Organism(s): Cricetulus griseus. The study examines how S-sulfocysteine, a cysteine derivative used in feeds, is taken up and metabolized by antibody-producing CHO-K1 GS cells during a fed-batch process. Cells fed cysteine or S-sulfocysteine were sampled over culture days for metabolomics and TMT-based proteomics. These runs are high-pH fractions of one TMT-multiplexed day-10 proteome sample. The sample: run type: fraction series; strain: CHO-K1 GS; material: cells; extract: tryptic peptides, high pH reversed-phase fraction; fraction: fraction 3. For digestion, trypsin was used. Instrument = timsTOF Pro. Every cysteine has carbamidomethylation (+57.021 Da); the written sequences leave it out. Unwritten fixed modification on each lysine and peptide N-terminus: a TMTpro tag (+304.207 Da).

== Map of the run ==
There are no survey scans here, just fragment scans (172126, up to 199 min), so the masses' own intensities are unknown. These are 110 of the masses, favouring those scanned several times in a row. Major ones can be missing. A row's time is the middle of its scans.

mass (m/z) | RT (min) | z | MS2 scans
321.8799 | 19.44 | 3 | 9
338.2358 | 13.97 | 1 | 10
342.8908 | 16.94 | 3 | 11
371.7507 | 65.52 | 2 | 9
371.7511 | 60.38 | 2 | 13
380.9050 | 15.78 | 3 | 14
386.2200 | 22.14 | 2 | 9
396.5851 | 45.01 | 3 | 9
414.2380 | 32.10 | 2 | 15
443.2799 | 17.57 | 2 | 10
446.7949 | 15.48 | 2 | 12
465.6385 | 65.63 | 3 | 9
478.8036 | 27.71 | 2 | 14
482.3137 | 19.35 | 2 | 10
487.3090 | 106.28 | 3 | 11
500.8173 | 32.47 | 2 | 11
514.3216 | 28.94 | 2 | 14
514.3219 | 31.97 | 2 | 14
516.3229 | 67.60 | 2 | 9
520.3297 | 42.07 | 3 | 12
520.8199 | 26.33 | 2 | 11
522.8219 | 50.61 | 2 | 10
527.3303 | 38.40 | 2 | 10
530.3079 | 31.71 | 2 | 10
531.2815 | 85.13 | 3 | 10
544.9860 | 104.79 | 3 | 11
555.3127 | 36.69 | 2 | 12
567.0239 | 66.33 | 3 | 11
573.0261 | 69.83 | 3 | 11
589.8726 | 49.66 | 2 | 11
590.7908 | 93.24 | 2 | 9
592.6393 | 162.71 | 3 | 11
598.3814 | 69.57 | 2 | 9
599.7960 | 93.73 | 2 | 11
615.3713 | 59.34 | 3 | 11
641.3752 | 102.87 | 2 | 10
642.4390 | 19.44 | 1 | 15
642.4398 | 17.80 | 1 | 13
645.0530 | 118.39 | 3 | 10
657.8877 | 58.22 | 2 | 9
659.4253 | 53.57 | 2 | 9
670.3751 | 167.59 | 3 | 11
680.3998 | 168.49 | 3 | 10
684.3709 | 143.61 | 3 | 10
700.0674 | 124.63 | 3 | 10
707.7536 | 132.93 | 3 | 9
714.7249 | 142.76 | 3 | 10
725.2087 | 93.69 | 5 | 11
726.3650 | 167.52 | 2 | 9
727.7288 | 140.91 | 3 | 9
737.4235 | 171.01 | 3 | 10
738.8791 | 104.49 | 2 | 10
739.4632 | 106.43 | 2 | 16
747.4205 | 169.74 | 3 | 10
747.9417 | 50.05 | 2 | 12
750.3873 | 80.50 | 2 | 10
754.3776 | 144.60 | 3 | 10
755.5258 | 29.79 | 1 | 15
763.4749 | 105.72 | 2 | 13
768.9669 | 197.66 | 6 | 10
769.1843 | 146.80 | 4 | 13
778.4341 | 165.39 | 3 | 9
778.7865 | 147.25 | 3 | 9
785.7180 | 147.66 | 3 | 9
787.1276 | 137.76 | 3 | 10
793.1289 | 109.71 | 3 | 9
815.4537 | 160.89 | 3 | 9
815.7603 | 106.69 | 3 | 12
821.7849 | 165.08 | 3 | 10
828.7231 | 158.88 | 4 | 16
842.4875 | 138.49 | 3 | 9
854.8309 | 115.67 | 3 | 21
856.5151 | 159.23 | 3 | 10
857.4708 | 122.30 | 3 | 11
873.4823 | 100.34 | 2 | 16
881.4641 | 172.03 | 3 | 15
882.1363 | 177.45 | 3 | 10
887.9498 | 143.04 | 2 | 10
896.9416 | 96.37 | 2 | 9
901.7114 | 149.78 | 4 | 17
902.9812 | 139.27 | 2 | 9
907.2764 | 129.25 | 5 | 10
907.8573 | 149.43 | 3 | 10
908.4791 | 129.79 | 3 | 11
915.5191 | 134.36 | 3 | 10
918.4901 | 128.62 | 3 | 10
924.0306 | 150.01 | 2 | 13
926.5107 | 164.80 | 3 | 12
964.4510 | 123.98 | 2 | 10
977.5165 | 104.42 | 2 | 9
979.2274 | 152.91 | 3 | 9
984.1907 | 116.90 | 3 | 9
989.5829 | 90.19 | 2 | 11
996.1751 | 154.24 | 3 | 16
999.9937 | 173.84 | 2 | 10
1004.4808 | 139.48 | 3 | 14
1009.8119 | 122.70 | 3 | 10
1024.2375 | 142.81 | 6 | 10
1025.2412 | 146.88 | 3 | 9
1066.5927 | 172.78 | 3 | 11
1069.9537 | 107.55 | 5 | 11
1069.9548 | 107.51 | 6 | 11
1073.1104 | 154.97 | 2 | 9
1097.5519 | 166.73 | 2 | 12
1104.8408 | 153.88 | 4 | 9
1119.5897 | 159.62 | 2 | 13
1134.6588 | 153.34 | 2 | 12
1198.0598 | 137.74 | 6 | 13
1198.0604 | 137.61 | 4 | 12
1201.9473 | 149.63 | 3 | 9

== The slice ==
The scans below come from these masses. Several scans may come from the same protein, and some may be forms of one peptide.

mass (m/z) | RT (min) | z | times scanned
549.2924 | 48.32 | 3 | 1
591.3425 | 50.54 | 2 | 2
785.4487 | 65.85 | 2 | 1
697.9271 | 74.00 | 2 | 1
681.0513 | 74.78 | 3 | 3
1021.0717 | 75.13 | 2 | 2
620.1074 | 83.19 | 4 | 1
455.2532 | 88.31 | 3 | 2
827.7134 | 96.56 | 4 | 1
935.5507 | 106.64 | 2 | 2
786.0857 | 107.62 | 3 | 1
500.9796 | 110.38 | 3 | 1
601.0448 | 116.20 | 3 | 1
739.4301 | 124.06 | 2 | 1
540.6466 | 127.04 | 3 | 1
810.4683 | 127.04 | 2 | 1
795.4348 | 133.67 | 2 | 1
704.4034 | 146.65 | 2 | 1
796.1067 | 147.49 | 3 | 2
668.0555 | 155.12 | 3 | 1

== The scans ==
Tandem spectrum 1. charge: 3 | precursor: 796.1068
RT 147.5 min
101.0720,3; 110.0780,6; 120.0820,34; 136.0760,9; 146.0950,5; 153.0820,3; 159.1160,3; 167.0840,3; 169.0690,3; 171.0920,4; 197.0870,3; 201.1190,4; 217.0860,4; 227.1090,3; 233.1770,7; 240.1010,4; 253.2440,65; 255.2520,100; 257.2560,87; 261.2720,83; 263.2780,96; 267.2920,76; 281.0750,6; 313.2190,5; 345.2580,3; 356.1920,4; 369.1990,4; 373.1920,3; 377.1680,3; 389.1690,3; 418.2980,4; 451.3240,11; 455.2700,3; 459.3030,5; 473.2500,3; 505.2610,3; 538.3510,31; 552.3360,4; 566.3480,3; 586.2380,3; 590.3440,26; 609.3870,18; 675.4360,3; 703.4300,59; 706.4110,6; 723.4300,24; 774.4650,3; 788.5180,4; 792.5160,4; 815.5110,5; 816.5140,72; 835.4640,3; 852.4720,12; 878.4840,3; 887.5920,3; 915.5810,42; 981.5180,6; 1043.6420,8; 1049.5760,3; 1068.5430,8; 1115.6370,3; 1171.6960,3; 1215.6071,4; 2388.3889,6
Peak assignments: 538.3510: y2 +SK, 609.3870: y3 +A, 723.4300: y4 +N, 852.4720: y5 +E, 981.5180: y6 +E, 1068.5430: y7 +S, 1215.6071: y8 +F, 418.2980: b1 +I, 590.3440: b3 +GD, 703.4300: b4 +I, 816.5140: b5 +L, 915.5810: b6 +V, 1043.6420: b7 +Q, 1171.6960: b8 +Q, 675.4360: a4, 788.5180: a5, 887.5920: a6, 356.1920: internal VQQ, 101.0720: imm(Q), 120.0820: imm(F)
Candidate: IGDILVQQFSEENASK
Chance of being right: 99%
Not ruled out: none close
Protein: Rho guanine nucleotide exchange factor 28 (Arhgef28, A0A9J7J9W3)

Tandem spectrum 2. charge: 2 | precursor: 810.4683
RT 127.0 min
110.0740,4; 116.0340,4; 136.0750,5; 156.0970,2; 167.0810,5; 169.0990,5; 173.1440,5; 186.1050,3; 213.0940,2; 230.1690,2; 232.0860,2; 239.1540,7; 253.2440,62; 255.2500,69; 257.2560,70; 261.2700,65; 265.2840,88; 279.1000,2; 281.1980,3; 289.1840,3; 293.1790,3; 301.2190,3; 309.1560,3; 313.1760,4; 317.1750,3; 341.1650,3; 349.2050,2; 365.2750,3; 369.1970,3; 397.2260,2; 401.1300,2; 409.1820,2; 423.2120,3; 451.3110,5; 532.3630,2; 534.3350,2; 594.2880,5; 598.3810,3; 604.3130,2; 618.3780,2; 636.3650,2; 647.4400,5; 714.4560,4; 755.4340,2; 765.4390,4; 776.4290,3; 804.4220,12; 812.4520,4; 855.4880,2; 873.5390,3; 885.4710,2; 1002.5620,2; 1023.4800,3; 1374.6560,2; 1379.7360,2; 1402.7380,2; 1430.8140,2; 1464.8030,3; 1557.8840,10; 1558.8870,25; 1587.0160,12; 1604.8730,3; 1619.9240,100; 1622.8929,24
Peak assignments: 451.3110: y1 +K, 598.3810: y2 +F, 855.4880: y5 +GAE, 1002.5620: y6 +F, 618.3780: b3 +LAE, 765.4390: b4 +F, 1619.9240: prec
Candidate: LAEFGAEFK
Chance of being right: 90%
Not ruled out: none close
Protein: Bis(monoacylglycero)phosphate synthase CLN5 (Cln5, A0A8C2L8A2)

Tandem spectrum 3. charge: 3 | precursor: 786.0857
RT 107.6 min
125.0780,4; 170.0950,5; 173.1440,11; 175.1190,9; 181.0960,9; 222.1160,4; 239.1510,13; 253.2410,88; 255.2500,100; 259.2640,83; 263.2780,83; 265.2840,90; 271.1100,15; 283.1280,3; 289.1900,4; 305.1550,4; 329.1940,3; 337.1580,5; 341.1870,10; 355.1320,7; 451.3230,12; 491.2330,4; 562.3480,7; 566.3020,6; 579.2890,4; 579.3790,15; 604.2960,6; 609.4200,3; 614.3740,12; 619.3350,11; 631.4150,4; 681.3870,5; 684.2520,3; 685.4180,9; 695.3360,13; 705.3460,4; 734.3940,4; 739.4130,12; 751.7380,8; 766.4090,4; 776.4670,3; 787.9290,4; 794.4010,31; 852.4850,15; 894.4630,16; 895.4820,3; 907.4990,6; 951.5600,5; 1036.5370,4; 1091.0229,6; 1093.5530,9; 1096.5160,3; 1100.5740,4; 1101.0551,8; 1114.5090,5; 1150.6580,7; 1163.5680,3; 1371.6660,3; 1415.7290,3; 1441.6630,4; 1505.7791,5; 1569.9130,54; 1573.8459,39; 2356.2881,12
Peak assignments: 451.3230: y1 +K, 579.3790: y2 +Q, 739.4130: y3 +C, 852.4850: y4 +L, 951.5600: y5 +V, 566.3020: b2 +CT, 695.3360: b3 +E, 794.4010: b4 +V, 907.4990: b5 +L, 1036.5370: b6 +E, 1093.5530: b7 +G, 562.3480: y2-NH3, 766.4090: a4
Candidate: CTEVLEGNPTVLCQK
Chance of being right: 90%
Not ruled out: none close
Protein: Zinc finger and BTB domain-containing protein 43 (A0A8C2LD63)

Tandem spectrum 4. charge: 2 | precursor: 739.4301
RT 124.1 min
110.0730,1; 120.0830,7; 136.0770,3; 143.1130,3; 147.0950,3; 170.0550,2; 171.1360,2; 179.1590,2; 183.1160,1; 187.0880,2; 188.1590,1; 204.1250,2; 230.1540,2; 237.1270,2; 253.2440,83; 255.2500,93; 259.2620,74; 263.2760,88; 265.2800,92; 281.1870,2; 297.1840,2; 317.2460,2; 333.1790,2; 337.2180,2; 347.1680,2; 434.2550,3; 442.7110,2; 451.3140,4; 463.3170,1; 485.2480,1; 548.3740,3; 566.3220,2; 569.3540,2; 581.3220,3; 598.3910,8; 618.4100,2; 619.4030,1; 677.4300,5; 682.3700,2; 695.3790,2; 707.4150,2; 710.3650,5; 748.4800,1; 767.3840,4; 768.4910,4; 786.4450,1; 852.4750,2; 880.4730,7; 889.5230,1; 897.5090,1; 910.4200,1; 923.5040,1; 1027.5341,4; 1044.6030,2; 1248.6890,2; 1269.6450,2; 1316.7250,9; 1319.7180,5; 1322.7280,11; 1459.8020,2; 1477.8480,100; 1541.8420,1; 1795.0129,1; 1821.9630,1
Peak assignments: 451.3140: y1 +K, 598.3910: y2 +F, 1044.6030: y6, 434.2550: b1 +E, 767.3840: b4 +TTM, 880.4730: b5 +I, 1027.5341: b6 +F, 852.4750: a5, 1477.8480: prec, 120.0830: imm(F)
Candidate: ETTMIFK
Chance of being right: 30%
Not ruled out: none close
Protein: von Willebrand factor A domain-containing protein 5A (LOC100766840, A0A3L7HS43), if the peptide is right

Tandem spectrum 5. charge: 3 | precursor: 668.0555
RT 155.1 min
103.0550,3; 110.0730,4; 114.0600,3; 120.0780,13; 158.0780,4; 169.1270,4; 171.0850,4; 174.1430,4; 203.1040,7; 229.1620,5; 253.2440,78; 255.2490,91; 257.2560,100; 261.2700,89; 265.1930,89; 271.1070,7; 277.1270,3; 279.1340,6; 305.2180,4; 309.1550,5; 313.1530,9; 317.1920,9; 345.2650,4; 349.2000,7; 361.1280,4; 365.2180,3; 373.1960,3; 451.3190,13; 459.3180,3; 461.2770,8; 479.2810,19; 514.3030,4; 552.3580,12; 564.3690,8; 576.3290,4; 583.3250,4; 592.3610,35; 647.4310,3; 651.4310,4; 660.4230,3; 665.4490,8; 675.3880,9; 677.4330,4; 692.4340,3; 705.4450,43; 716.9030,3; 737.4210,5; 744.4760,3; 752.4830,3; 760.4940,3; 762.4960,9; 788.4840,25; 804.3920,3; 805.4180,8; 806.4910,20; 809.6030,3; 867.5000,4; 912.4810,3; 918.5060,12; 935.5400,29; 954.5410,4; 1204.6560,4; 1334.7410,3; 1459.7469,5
Peak assignments: 451.3190: y1 +K, 665.4490: y3 +LT, 752.4830: y4 +S, 867.5000: y5 +D, 954.5410: y6 +S, 479.2810: b2 +SS, 592.3610: b3 +L, 705.4450: b4 +L, 806.4910: b5 +T, 935.5400: b6 +E, 788.4840: b5-H2O, 564.3690: a3
Candidate: SSLLTELSDSLTK
Chance of being right: 99%
Not ruled out: none close
Protein: Protein UXT (H671_xg19929, A0A061I1C4)

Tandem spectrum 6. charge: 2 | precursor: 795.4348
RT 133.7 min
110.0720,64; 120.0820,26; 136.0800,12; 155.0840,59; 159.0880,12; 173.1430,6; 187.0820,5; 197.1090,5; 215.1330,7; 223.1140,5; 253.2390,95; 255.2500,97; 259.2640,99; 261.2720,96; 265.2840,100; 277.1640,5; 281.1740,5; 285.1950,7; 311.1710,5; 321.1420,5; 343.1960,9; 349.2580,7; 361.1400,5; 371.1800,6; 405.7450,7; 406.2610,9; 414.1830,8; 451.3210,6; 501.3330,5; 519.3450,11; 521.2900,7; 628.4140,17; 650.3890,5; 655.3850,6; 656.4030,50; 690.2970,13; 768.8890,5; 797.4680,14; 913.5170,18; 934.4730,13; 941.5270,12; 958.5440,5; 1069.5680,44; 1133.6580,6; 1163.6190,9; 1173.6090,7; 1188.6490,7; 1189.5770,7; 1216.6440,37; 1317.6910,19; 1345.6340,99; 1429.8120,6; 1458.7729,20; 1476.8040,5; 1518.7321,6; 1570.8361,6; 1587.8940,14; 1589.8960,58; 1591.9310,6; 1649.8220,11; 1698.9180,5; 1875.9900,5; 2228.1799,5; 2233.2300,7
Peak assignments: 521.2900: y4, 934.4730: y8, 406.2610: b1 +T, 519.3450: b2 +L, 656.4030: b3 +H, 405.7450: b5²⁺ +PG, 941.5270: b6 +M, 1069.5680: b7 +Q, 1216.6440: b8 +F, 1458.7729: b10 +EI, 501.3330: b2-H2O, 628.4140: a3, 913.5170: a6, 1188.6490: a8, 414.1830: internal PGMQ, 110.0720: imm(H), 120.0820: imm(F)
Candidate: TLHPGMQFEII
Chance of being right: 99%
Not ruled out: none close
Protein: Porphobilinogen deaminase (H671_4g12995, A0A061I1P9)

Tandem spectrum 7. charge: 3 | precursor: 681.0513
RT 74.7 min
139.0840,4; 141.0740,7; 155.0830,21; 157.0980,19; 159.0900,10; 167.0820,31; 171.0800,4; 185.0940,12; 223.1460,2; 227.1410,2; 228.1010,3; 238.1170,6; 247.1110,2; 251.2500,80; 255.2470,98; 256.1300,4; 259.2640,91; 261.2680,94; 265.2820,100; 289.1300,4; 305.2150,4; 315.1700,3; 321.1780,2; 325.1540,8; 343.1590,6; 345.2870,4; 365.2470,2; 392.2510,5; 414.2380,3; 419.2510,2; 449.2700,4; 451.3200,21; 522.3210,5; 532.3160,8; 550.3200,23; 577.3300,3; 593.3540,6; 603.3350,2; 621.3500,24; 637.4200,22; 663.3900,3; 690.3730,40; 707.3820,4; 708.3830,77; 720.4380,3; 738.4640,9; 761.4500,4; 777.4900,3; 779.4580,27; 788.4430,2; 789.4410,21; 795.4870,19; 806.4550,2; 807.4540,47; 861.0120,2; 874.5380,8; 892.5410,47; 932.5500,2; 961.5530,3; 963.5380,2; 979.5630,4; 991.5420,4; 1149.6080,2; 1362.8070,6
Peak assignments: 451.3200: y1 +K, 637.4200: y3 +SV, 738.4640: y4 +T, 795.4870: y5 +G, 892.5410: y6 +P, 979.5630: y7 +S, 392.2510: b1 +S, 449.2700: b2 +G, 550.3200: b3 +T, 621.3500: b4 +A, 708.3830: b5 +S, 807.4540: b6 +V, 991.5420: b8 +PS, 1149.6080: b10 +AS, 777.4900: y5-H2O, 874.5380: y6-H2O, 961.5530: y7-H2O, 788.4430: y14-NH3²⁺, 603.3350: b4-H2O, 690.3730: b5-H2O, 789.4410: b6-H2O, 522.3210: a3, 593.3540: a4, 779.4580: a6, 963.5380: a8, 238.1170: internal PSA-H2O, 256.1300: internal PSA, 343.1590: internal PSAS, 305.2150: tag ion
Candidate: SGTASVPSASPGTSVK
Chance of being right: 99%
Not ruled out: none close
Protein: Dynein light intermediate chain (A0A8C2N2Z5)

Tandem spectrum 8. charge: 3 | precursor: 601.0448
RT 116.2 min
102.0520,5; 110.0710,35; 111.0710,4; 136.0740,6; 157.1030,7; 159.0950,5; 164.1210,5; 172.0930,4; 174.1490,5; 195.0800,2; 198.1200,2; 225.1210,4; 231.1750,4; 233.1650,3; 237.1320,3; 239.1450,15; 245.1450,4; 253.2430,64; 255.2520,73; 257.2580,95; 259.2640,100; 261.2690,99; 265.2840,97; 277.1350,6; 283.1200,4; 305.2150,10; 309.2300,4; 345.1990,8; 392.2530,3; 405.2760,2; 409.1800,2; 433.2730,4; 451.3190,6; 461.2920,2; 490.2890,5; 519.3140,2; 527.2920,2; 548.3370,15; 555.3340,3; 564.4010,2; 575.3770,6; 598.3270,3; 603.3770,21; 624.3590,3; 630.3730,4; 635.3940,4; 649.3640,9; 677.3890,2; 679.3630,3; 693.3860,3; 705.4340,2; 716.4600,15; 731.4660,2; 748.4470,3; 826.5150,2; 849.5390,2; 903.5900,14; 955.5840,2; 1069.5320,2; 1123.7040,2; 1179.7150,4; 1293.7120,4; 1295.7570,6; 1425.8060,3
Peak assignments: 451.3190: y1 +K, 564.4010: y2 +I, 849.5390: y5 +GDI, 433.2730: b1 +Q, 490.2890: b2 +G, 603.3770: b3 +L, 716.4600: b4 +L, 405.2760: a1, 575.3770: a3, 110.0710: imm(H), 305.2150: tag ion
Candidate: QGLLHVGDIIK
Chance of being right: 90%
Not ruled out: none close
Protein: MAGUK p55 subfamily member 2 (Pals2, A0A8C2M6D2)

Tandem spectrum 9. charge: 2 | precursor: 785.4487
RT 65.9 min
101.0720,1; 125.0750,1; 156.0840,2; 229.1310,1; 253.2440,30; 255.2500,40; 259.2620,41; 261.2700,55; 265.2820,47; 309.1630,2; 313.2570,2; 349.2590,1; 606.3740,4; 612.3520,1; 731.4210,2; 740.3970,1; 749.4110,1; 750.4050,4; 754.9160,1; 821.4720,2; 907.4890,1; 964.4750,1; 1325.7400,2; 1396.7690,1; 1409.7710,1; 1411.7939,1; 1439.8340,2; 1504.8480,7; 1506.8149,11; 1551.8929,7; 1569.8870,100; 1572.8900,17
Peak assignments: 907.4890: y5, 606.3740: b3 +STL, 1569.8870: prec, 101.0720: imm(Q)
Candidate: STLGPQACK
Chance of being right: 90%
Not ruled out: none close
Protein: Rho guanine nucleotide exchange factor 28 (Arhgef28, A0A9J7J9W3)

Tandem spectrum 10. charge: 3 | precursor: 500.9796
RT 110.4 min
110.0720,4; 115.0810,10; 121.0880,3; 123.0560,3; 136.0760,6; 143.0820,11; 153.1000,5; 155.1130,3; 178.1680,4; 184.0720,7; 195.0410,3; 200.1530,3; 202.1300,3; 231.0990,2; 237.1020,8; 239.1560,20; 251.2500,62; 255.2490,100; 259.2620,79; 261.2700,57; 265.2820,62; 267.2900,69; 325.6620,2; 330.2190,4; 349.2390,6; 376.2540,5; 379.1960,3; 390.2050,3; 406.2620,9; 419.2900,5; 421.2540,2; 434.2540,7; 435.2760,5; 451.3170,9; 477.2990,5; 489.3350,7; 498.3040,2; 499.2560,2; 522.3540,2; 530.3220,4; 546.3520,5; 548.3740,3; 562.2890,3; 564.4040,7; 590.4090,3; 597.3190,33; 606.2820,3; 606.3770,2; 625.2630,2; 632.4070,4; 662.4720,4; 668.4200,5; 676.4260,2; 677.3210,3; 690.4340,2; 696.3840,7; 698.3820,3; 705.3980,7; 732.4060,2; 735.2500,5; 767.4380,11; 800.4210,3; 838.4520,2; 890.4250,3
Peak assignments: 451.3170: y1 +K, 564.4040: y2 +L, 434.2540: b1 +E, 597.3190: b2 +Y, 696.3840: b3 +V, 767.4380: b4 +A, 838.4520: b5 +A, 406.2620: a1, 136.0760: imm(Y)
Candidate: EYVAAVLK
Chance of being right: 90%
Not ruled out: none close
Protein: Porphobilinogen deaminase (H671_4g12995, A0A061I1P9)

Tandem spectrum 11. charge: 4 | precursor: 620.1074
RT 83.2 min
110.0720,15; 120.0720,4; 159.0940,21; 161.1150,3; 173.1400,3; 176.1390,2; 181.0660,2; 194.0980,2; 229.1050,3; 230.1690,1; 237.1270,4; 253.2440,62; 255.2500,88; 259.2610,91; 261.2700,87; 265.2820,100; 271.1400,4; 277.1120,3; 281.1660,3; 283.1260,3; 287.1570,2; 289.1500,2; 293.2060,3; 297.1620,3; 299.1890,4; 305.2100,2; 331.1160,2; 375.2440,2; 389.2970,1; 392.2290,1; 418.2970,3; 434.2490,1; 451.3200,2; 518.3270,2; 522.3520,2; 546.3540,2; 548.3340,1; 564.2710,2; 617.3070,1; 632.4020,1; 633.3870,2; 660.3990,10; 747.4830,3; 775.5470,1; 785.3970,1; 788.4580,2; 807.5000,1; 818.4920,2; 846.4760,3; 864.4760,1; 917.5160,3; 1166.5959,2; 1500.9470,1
Peak assignments: 451.3200: y1 +K, 522.3520: y2 +A, 418.2970: b1 +L, 546.3540: b2 +Q, 660.3990: b3 +N, 846.4760: b4 +W, 917.5160: b5 +A, 633.3870: y3-NH3, 1166.5959: b7-NH3, 632.4020: a3, 110.0720: imm(H), 159.0940: imm(W)
Candidate: LQNWAHEKDPQAK
Chance of being right: 90%
Not ruled out: none close
Protein: Porphobilinogen deaminase (H671_4g12995, A0A061I1P9)

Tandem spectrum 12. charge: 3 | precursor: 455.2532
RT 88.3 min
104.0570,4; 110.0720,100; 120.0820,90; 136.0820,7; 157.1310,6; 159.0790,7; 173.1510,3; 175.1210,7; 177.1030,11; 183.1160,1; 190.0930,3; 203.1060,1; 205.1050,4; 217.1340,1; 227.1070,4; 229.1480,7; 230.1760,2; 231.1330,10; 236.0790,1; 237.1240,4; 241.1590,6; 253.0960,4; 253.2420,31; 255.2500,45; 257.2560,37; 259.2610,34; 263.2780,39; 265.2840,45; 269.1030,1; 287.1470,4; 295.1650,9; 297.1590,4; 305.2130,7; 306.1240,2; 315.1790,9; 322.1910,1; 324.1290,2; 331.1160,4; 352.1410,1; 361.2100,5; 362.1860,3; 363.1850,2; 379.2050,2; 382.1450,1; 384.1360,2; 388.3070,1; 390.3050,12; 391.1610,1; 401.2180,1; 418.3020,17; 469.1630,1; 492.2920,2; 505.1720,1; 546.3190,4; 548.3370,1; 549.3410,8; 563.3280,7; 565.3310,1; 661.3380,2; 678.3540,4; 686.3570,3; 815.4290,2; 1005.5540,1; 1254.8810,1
Peak assignments: 175.1210: y1 +R, 322.1910: y2 +F, 379.2050: y3 +G, 492.2920: y4 +I, 563.3280: y5 +A, 678.3540: y6 +D, 815.4290: y7 +H, 418.3020: b1 +I, 549.3410: b2 +M, 401.2180: b4²⁺ +HD, 362.1860: y3-NH3, 661.3380: y6-NH3, 390.3050: a1, 324.1290: internal HDA, 384.1360: internal MHD, 110.0720: imm(H), 120.0820: imm(F), 305.2130: tag ion
Candidate: IMHDAIGFR
Chance of being right: 99%
Not ruled out: none close
Protein: Bis(monoacylglycero)phosphate synthase CLN5 (Cln5, A0A8C2L8A2)

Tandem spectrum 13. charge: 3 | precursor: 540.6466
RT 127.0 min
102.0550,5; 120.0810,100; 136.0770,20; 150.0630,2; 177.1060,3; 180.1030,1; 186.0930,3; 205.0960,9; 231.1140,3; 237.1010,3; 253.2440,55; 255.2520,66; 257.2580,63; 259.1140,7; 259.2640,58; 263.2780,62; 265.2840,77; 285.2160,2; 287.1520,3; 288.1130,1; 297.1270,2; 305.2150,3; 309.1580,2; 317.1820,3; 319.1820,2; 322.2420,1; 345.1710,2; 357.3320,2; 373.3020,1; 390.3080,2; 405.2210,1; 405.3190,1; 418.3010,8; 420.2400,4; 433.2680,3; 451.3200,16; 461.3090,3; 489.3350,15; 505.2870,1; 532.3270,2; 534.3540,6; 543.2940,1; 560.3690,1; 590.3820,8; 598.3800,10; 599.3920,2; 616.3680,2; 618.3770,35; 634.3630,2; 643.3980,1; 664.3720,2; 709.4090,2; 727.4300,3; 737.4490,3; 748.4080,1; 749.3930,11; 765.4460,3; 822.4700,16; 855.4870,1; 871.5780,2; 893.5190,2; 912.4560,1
Same neutral mass as scan 2, at another charge and at about the same time. Shared peaks include scan 2's b3, b4, y1 and y5.
Peak assignments: 451.3200: y1 +K, 727.4300: y3 +EF, 855.4870: y5 +GA, 418.3010: b1 +L, 489.3350: b2 +A, 618.3770: b3 +E, 765.4460: b4 +F, 822.4700: b5 +G, 390.3080: a1, 590.3820: a3, 737.4490: a4, 102.0550: imm(E), 120.0810: imm(F), 305.2150: tag ion
Candidate: LAEFGAEFK
Chance of being right: 99%
Not ruled out: none close
Protein: Bis(monoacylglycero)phosphate synthase CLN5 (Cln5, A0A8C2L8A2)

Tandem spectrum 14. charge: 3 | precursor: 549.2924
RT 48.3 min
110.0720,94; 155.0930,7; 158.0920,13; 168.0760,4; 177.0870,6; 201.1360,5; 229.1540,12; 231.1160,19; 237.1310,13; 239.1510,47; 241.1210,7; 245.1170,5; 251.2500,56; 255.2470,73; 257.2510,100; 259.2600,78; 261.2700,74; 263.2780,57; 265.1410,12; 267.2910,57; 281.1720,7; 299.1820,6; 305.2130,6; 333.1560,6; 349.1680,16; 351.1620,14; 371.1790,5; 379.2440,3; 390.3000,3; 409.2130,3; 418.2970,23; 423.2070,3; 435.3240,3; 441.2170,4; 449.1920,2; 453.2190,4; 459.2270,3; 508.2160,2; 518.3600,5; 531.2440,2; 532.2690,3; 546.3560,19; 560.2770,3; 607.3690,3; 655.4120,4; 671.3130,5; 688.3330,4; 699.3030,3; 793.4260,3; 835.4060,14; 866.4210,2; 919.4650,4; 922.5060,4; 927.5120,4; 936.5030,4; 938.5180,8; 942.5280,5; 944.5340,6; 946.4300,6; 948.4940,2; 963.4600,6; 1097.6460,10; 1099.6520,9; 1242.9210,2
Peak assignments: 560.2770: y4, 688.3330: y5 +Q, 835.4060: y6 +F, 963.4600: y7 +Q, 418.2970: b1 +L, 546.3560: b2 +Q, 158.0920: y1-NH3, 671.3130: y5-NH3, 946.4300: y7-NH3, 390.3000: a1, 518.3600: a2, 110.0720: imm(H), 305.2130: tag ion
Candidate: LQHQFQQEQR
Chance of being right: 99%
Not ruled out: none close
Protein: Rho guanine nucleotide exchange factor 28 (Arhgef28, A0A9J7J9W3)

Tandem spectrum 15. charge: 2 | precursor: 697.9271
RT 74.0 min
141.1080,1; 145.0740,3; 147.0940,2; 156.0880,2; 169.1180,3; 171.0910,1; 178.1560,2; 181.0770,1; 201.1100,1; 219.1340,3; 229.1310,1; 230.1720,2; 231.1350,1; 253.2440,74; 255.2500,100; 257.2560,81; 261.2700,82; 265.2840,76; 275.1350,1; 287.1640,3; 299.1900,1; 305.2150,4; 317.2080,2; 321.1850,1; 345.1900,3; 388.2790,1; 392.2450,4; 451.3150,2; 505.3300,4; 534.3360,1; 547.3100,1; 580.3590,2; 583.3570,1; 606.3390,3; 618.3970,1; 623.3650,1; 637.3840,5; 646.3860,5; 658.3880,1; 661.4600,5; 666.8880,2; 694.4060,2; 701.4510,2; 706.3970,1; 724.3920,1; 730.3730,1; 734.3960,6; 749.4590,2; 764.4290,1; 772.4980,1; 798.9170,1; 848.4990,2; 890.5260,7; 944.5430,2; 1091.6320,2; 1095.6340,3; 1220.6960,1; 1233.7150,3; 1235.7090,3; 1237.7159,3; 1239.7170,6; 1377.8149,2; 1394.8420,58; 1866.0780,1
Peak assignments: 451.3150: y1 +K, 580.3590: y2 +E, 694.4060: y3 +N, 890.5260: y5 +PV, 392.2450: b1 +S, 505.3300: b2 +I, 701.4510: b4 +PV, 944.5430: b6 +NE, 1394.8420: prec, 305.2150: tag ion
Candidate: SIPVNEK
Chance of being right: 50%
Not ruled out: none close
Protein: Histone deacetylase complex subunit SAP30 (Sap30, G3HKY1), if the peptide is right

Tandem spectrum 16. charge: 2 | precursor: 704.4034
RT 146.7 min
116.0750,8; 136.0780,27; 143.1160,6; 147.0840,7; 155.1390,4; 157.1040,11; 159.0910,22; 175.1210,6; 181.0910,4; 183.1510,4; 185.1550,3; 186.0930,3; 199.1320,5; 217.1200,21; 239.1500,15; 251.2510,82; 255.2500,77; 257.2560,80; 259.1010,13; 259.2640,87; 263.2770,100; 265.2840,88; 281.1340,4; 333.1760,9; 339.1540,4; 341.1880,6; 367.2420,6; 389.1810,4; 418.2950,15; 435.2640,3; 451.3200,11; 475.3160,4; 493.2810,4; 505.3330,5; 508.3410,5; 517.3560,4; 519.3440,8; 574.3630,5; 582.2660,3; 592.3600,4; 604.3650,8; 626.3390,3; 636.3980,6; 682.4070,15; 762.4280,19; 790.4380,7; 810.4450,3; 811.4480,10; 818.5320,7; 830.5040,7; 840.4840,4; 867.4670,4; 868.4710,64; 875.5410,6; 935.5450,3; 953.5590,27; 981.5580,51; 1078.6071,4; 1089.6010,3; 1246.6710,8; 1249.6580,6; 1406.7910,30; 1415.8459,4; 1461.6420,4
Peak assignments: 217.1200: y2 +PT, 418.2950: b1 +I, 519.3440: b2 +T, 682.4070: b3 +Y, 811.4480: b4 +E, 868.4710: b5 +G, 981.5580: b6 +L, 1078.6071: b7 +P, 953.5590: a6
Candidate: ITYEGLPLPT
Chance of being right: 99%
Not ruled out: none close
Protein: Bis(monoacylglycero)phosphate synthase CLN5 (Cln5, A0A8C2L8A2)

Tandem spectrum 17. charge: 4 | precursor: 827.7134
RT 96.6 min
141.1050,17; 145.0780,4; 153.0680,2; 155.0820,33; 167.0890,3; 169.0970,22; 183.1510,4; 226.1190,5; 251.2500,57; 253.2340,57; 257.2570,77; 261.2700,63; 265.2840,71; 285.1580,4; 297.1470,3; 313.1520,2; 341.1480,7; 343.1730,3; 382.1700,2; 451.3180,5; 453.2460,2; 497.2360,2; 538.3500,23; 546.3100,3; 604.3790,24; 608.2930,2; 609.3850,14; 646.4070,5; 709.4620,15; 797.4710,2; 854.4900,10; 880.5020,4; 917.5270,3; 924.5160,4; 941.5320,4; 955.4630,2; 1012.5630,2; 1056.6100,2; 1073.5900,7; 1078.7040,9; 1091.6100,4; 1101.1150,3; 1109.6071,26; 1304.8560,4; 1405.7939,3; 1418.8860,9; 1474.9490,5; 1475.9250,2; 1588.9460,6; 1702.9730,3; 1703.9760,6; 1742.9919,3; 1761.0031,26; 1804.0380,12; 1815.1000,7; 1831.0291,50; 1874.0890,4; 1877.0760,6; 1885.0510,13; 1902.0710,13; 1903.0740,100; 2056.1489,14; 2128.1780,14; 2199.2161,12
Peak assignments: 451.3180: y1 +K, 538.3500: y2 +S, 609.3850: y3 +A, 797.4710: y5 +ST, 854.4900: y6 +G, 1012.5630: y8 +AS, 1109.6071: y9 +P, 646.4070: b3 +ELV, 1078.7040: b4 +K, 604.3790: b5²⁺ +E, 1588.9460: b9, 1703.9760: b10 +D, 1761.0031: b11 +G, 1903.0740: b13 +AA, 2128.1780: b16 +PGA, 2199.2161: b17 +A, 1091.6100: y9-H2O, 546.3100: y9-H2O²⁺, 1742.9919: b11-H2O, 1885.0510: b13-H2O, 226.1190: internal APG, 313.1520: internal PASG, 497.2360: internal PLGND
Candidate: ELVKEPLGNDGAAPGAAPASGSTASK
Chance of being right: 99%
Not ruled out: none close
Protein: Porphobilinogen deaminase (H671_4g12995, A0A061I1P9)

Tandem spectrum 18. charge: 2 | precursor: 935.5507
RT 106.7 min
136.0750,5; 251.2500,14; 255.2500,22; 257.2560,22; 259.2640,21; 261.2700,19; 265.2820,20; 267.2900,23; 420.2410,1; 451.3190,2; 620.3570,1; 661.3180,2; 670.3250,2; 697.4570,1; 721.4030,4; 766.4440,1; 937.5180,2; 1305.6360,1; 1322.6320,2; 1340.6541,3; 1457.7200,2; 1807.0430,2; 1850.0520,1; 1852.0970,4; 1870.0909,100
Peak assignments: 451.3190: y1 +K, 697.4570: y3 +FV, 420.2410: b1 +D, 620.3570: b3 +TV, 721.4030: b4 +T, 1870.0909: prec
Candidate: DTVTPQQVFVK
Chance of being right: 90%
Not ruled out: none close
Protein: MAGUK p55 subfamily member 2 (Pals2, A0A8C2M6D2)

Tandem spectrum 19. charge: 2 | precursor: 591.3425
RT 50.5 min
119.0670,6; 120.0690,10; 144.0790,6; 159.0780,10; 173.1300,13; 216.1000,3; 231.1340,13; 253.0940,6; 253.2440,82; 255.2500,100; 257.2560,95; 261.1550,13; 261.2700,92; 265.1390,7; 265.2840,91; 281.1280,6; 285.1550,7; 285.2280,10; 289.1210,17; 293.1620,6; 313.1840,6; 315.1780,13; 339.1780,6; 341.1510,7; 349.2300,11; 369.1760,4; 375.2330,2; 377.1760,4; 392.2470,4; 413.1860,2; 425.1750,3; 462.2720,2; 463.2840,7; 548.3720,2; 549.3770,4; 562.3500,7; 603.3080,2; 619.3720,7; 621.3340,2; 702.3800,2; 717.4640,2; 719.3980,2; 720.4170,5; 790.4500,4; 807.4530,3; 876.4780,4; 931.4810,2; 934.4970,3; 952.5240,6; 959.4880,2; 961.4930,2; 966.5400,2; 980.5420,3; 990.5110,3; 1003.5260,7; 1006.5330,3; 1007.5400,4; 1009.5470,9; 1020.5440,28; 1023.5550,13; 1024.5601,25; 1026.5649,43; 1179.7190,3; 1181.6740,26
Peak assignments: 375.2330: y3 +SLR, 462.2720: y4 +S, 719.3980: y7 +VGT, 790.4500: y8 +A, 392.2470: b1 +S, 463.2840: b2 +A, 562.3500: b3 +V, 619.3720: b4 +G, 720.4170: b5 +T, 807.4530: b6 +S, 603.3080: y6-NH3, 702.3800: y7-NH3, 876.4780: b7-H2O, 1181.6740: prec
Candidate: SAVGTSSLR
Chance of being right: 90%
Not ruled out: none close
Protein: Porphobilinogen deaminase (H671_4g12995, A0A061I1P9)

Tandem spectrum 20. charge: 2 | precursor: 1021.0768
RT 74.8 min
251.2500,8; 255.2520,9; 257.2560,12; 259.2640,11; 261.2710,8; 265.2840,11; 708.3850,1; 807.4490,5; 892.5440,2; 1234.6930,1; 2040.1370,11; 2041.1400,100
The same neutral mass as scan 7, at another charge and at about the same time. The peaks in common include that scan's b5, b6 and y6.
Peak assignments: 892.5440: y6, 1234.6930: y10, 708.3850: b5, 807.4490: b6 +V, 2041.1400: prec
Candidate: SGTASVPSASPGTSVK
Chance of being right: 60%
Not ruled out: none close
Protein: Dynein light intermediate chain (A0A8C2N2Z5), if the peptide is right

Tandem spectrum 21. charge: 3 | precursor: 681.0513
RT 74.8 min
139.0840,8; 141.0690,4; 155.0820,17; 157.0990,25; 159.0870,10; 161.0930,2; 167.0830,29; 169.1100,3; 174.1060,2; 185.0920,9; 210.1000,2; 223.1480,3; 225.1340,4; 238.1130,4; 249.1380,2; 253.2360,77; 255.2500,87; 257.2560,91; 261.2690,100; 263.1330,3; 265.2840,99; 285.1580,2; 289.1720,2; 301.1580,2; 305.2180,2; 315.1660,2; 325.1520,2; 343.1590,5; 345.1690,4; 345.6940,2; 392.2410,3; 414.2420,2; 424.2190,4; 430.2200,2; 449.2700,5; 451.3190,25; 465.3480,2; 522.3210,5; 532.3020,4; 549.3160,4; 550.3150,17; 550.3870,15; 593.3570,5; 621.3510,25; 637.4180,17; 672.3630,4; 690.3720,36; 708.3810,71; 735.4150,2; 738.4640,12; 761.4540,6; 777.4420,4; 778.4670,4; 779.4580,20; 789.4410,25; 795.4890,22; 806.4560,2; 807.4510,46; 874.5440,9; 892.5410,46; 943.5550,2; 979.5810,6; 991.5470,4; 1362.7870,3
The same precursor as scan 7 and at about the same time. Shared peaks include that scan's b5, b6, y1, y3, y4, y5, y6 and y7.
Peak assignments: 451.3190: y1 +K, 550.3870: y2 +V, 637.4180: y3 +S, 738.4640: y4 +T, 795.4890: y5 +G, 892.5410: y6 +P, 979.5810: y7 +S, 392.2410: b1 +S, 449.2700: b2 +G, 550.3150: b3 +T, 621.3510: b4 +A, 708.3810: b5 +S, 807.4510: b6 +V, 778.4670: y5-NH3, 532.3020: b3-H2O, 690.3720: b5-H2O, 789.4410: b6-H2O, 522.3210: a3, 593.3570: a4, 779.4580: a6, 343.1590: internal PSAS
Candidate: SGTASVPSASPGTSVK
Chance of being right: 99%
Not ruled out: none close
Protein: Dynein light intermediate chain (A0A8C2N2Z5)

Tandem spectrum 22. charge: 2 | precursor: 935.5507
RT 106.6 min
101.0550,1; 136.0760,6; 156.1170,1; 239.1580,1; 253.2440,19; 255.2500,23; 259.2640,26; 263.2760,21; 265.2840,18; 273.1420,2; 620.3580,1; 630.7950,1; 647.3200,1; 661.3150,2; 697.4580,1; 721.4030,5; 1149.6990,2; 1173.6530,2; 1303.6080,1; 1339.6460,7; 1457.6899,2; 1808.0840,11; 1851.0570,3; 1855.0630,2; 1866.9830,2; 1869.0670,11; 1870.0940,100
Same precursor as scan 18 and at about the same time. Shared peaks include scan 18's b3, b4 and y3.
Peak assignments: 697.4580: y3 +FVK, 1149.6990: y7, 620.3580: b3 +DTV, 721.4030: b4 +T, 1173.6530: b8, 1870.0940: prec
Candidate: DTVTPQQVFVK
Chance of being right: 90%
Not ruled out: none close
Protein: MAGUK p55 subfamily member 2 (Pals2, A0A8C2M6D2)

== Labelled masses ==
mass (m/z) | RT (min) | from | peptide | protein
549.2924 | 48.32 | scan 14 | LQHQFQQEQR | Arhgef28
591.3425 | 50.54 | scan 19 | SAVGTSSLR | Porphobilinogen deaminase (A0A061I1P9)
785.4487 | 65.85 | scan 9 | STLGPQACK | Arhgef28
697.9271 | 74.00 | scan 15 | SIPVNEK (uncertain) | Sap30, if the peptide is right
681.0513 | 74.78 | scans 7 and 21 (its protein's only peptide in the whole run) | SGTASVPSASPGTSVK | Dynein light intermediate chain (A0A8C2N2Z5) (rests on one peptide)
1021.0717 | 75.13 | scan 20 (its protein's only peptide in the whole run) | SGTASVPSASPGTSVK (uncertain) | Dynein light intermediate chain (A0A8C2N2Z5), if the peptide is right (rests on one peptide)
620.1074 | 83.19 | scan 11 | LQNWAHEKDPQAK | Porphobilinogen deaminase (A0A061I1P9)
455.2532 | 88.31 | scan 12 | IMHDAIGFR | Cln5
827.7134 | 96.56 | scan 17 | ELVKEPLGNDGAAPGAAPASGSTASK | Porphobilinogen deaminase (A0A061I1P9)
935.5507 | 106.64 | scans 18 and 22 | DTVTPQQVFVK | Pals2
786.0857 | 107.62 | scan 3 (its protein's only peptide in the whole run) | CTEVLEGNPTVLCQK | Zinc finger and BTB domain-containing protein 43 (A0A8C2LD63) (rests on one peptide)
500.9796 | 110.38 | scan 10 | EYVAAVLK | Porphobilinogen deaminase (A0A061I1P9)
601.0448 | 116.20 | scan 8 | QGLLHVGDIIK | Pals2
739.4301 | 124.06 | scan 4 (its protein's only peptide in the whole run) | ETTMIFK (only a guess) | von Willebrand factor A domain-containing protein 5A (A0A3L7HS43), if the peptide is right (rests on one peptide)
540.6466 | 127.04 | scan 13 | LAEFGAEFK | Cln5
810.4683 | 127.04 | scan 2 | LAEFGAEFK | Cln5
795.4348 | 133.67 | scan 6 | TLHPGMQFEII | Porphobilinogen deaminase (A0A061I1P9)
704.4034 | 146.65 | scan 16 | ITYEGLPLPT | Cln5
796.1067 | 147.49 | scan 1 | IGDILVQQFSEENASK | Arhgef28
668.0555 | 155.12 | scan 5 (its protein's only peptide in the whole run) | SSLLTELSDSLTK | Protein UXT (A0A061I1C4) (rests on one peptide)

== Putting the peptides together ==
- Scans 1, 9 and 14: 3 peptides of Rho guanine nucleotide exchange factor 28 (Arhgef28, A0A9J7J9W3). These scans cover residues 422-430, 945-960 and 1457-1466 of its 1716 residues.
- Scans 2, 12, 13 and 16: 3 peptides of Bis(monoacylglycero)phosphate synthase CLN5 (Cln5, A0A8C2L8A2). These scans cover residues 100-108, 227-235 and 326-335 of its 343 residues.
- Scans 6, 10, 11, 17 and 19: 5 peptides of Porphobilinogen deaminase (H671_4g12995, A0A061I1P9). These scans cover residues 16-41, 609-621, 714-721, 879-889 and 976-984 of its 1196 residues.
- Scans 8, 18 and 22: 2 peptides of MAGUK p55 subfamily member 2 (Pals2, A0A8C2M6D2). These scans cover residues 183-193 and 228-238 of its 557 residues.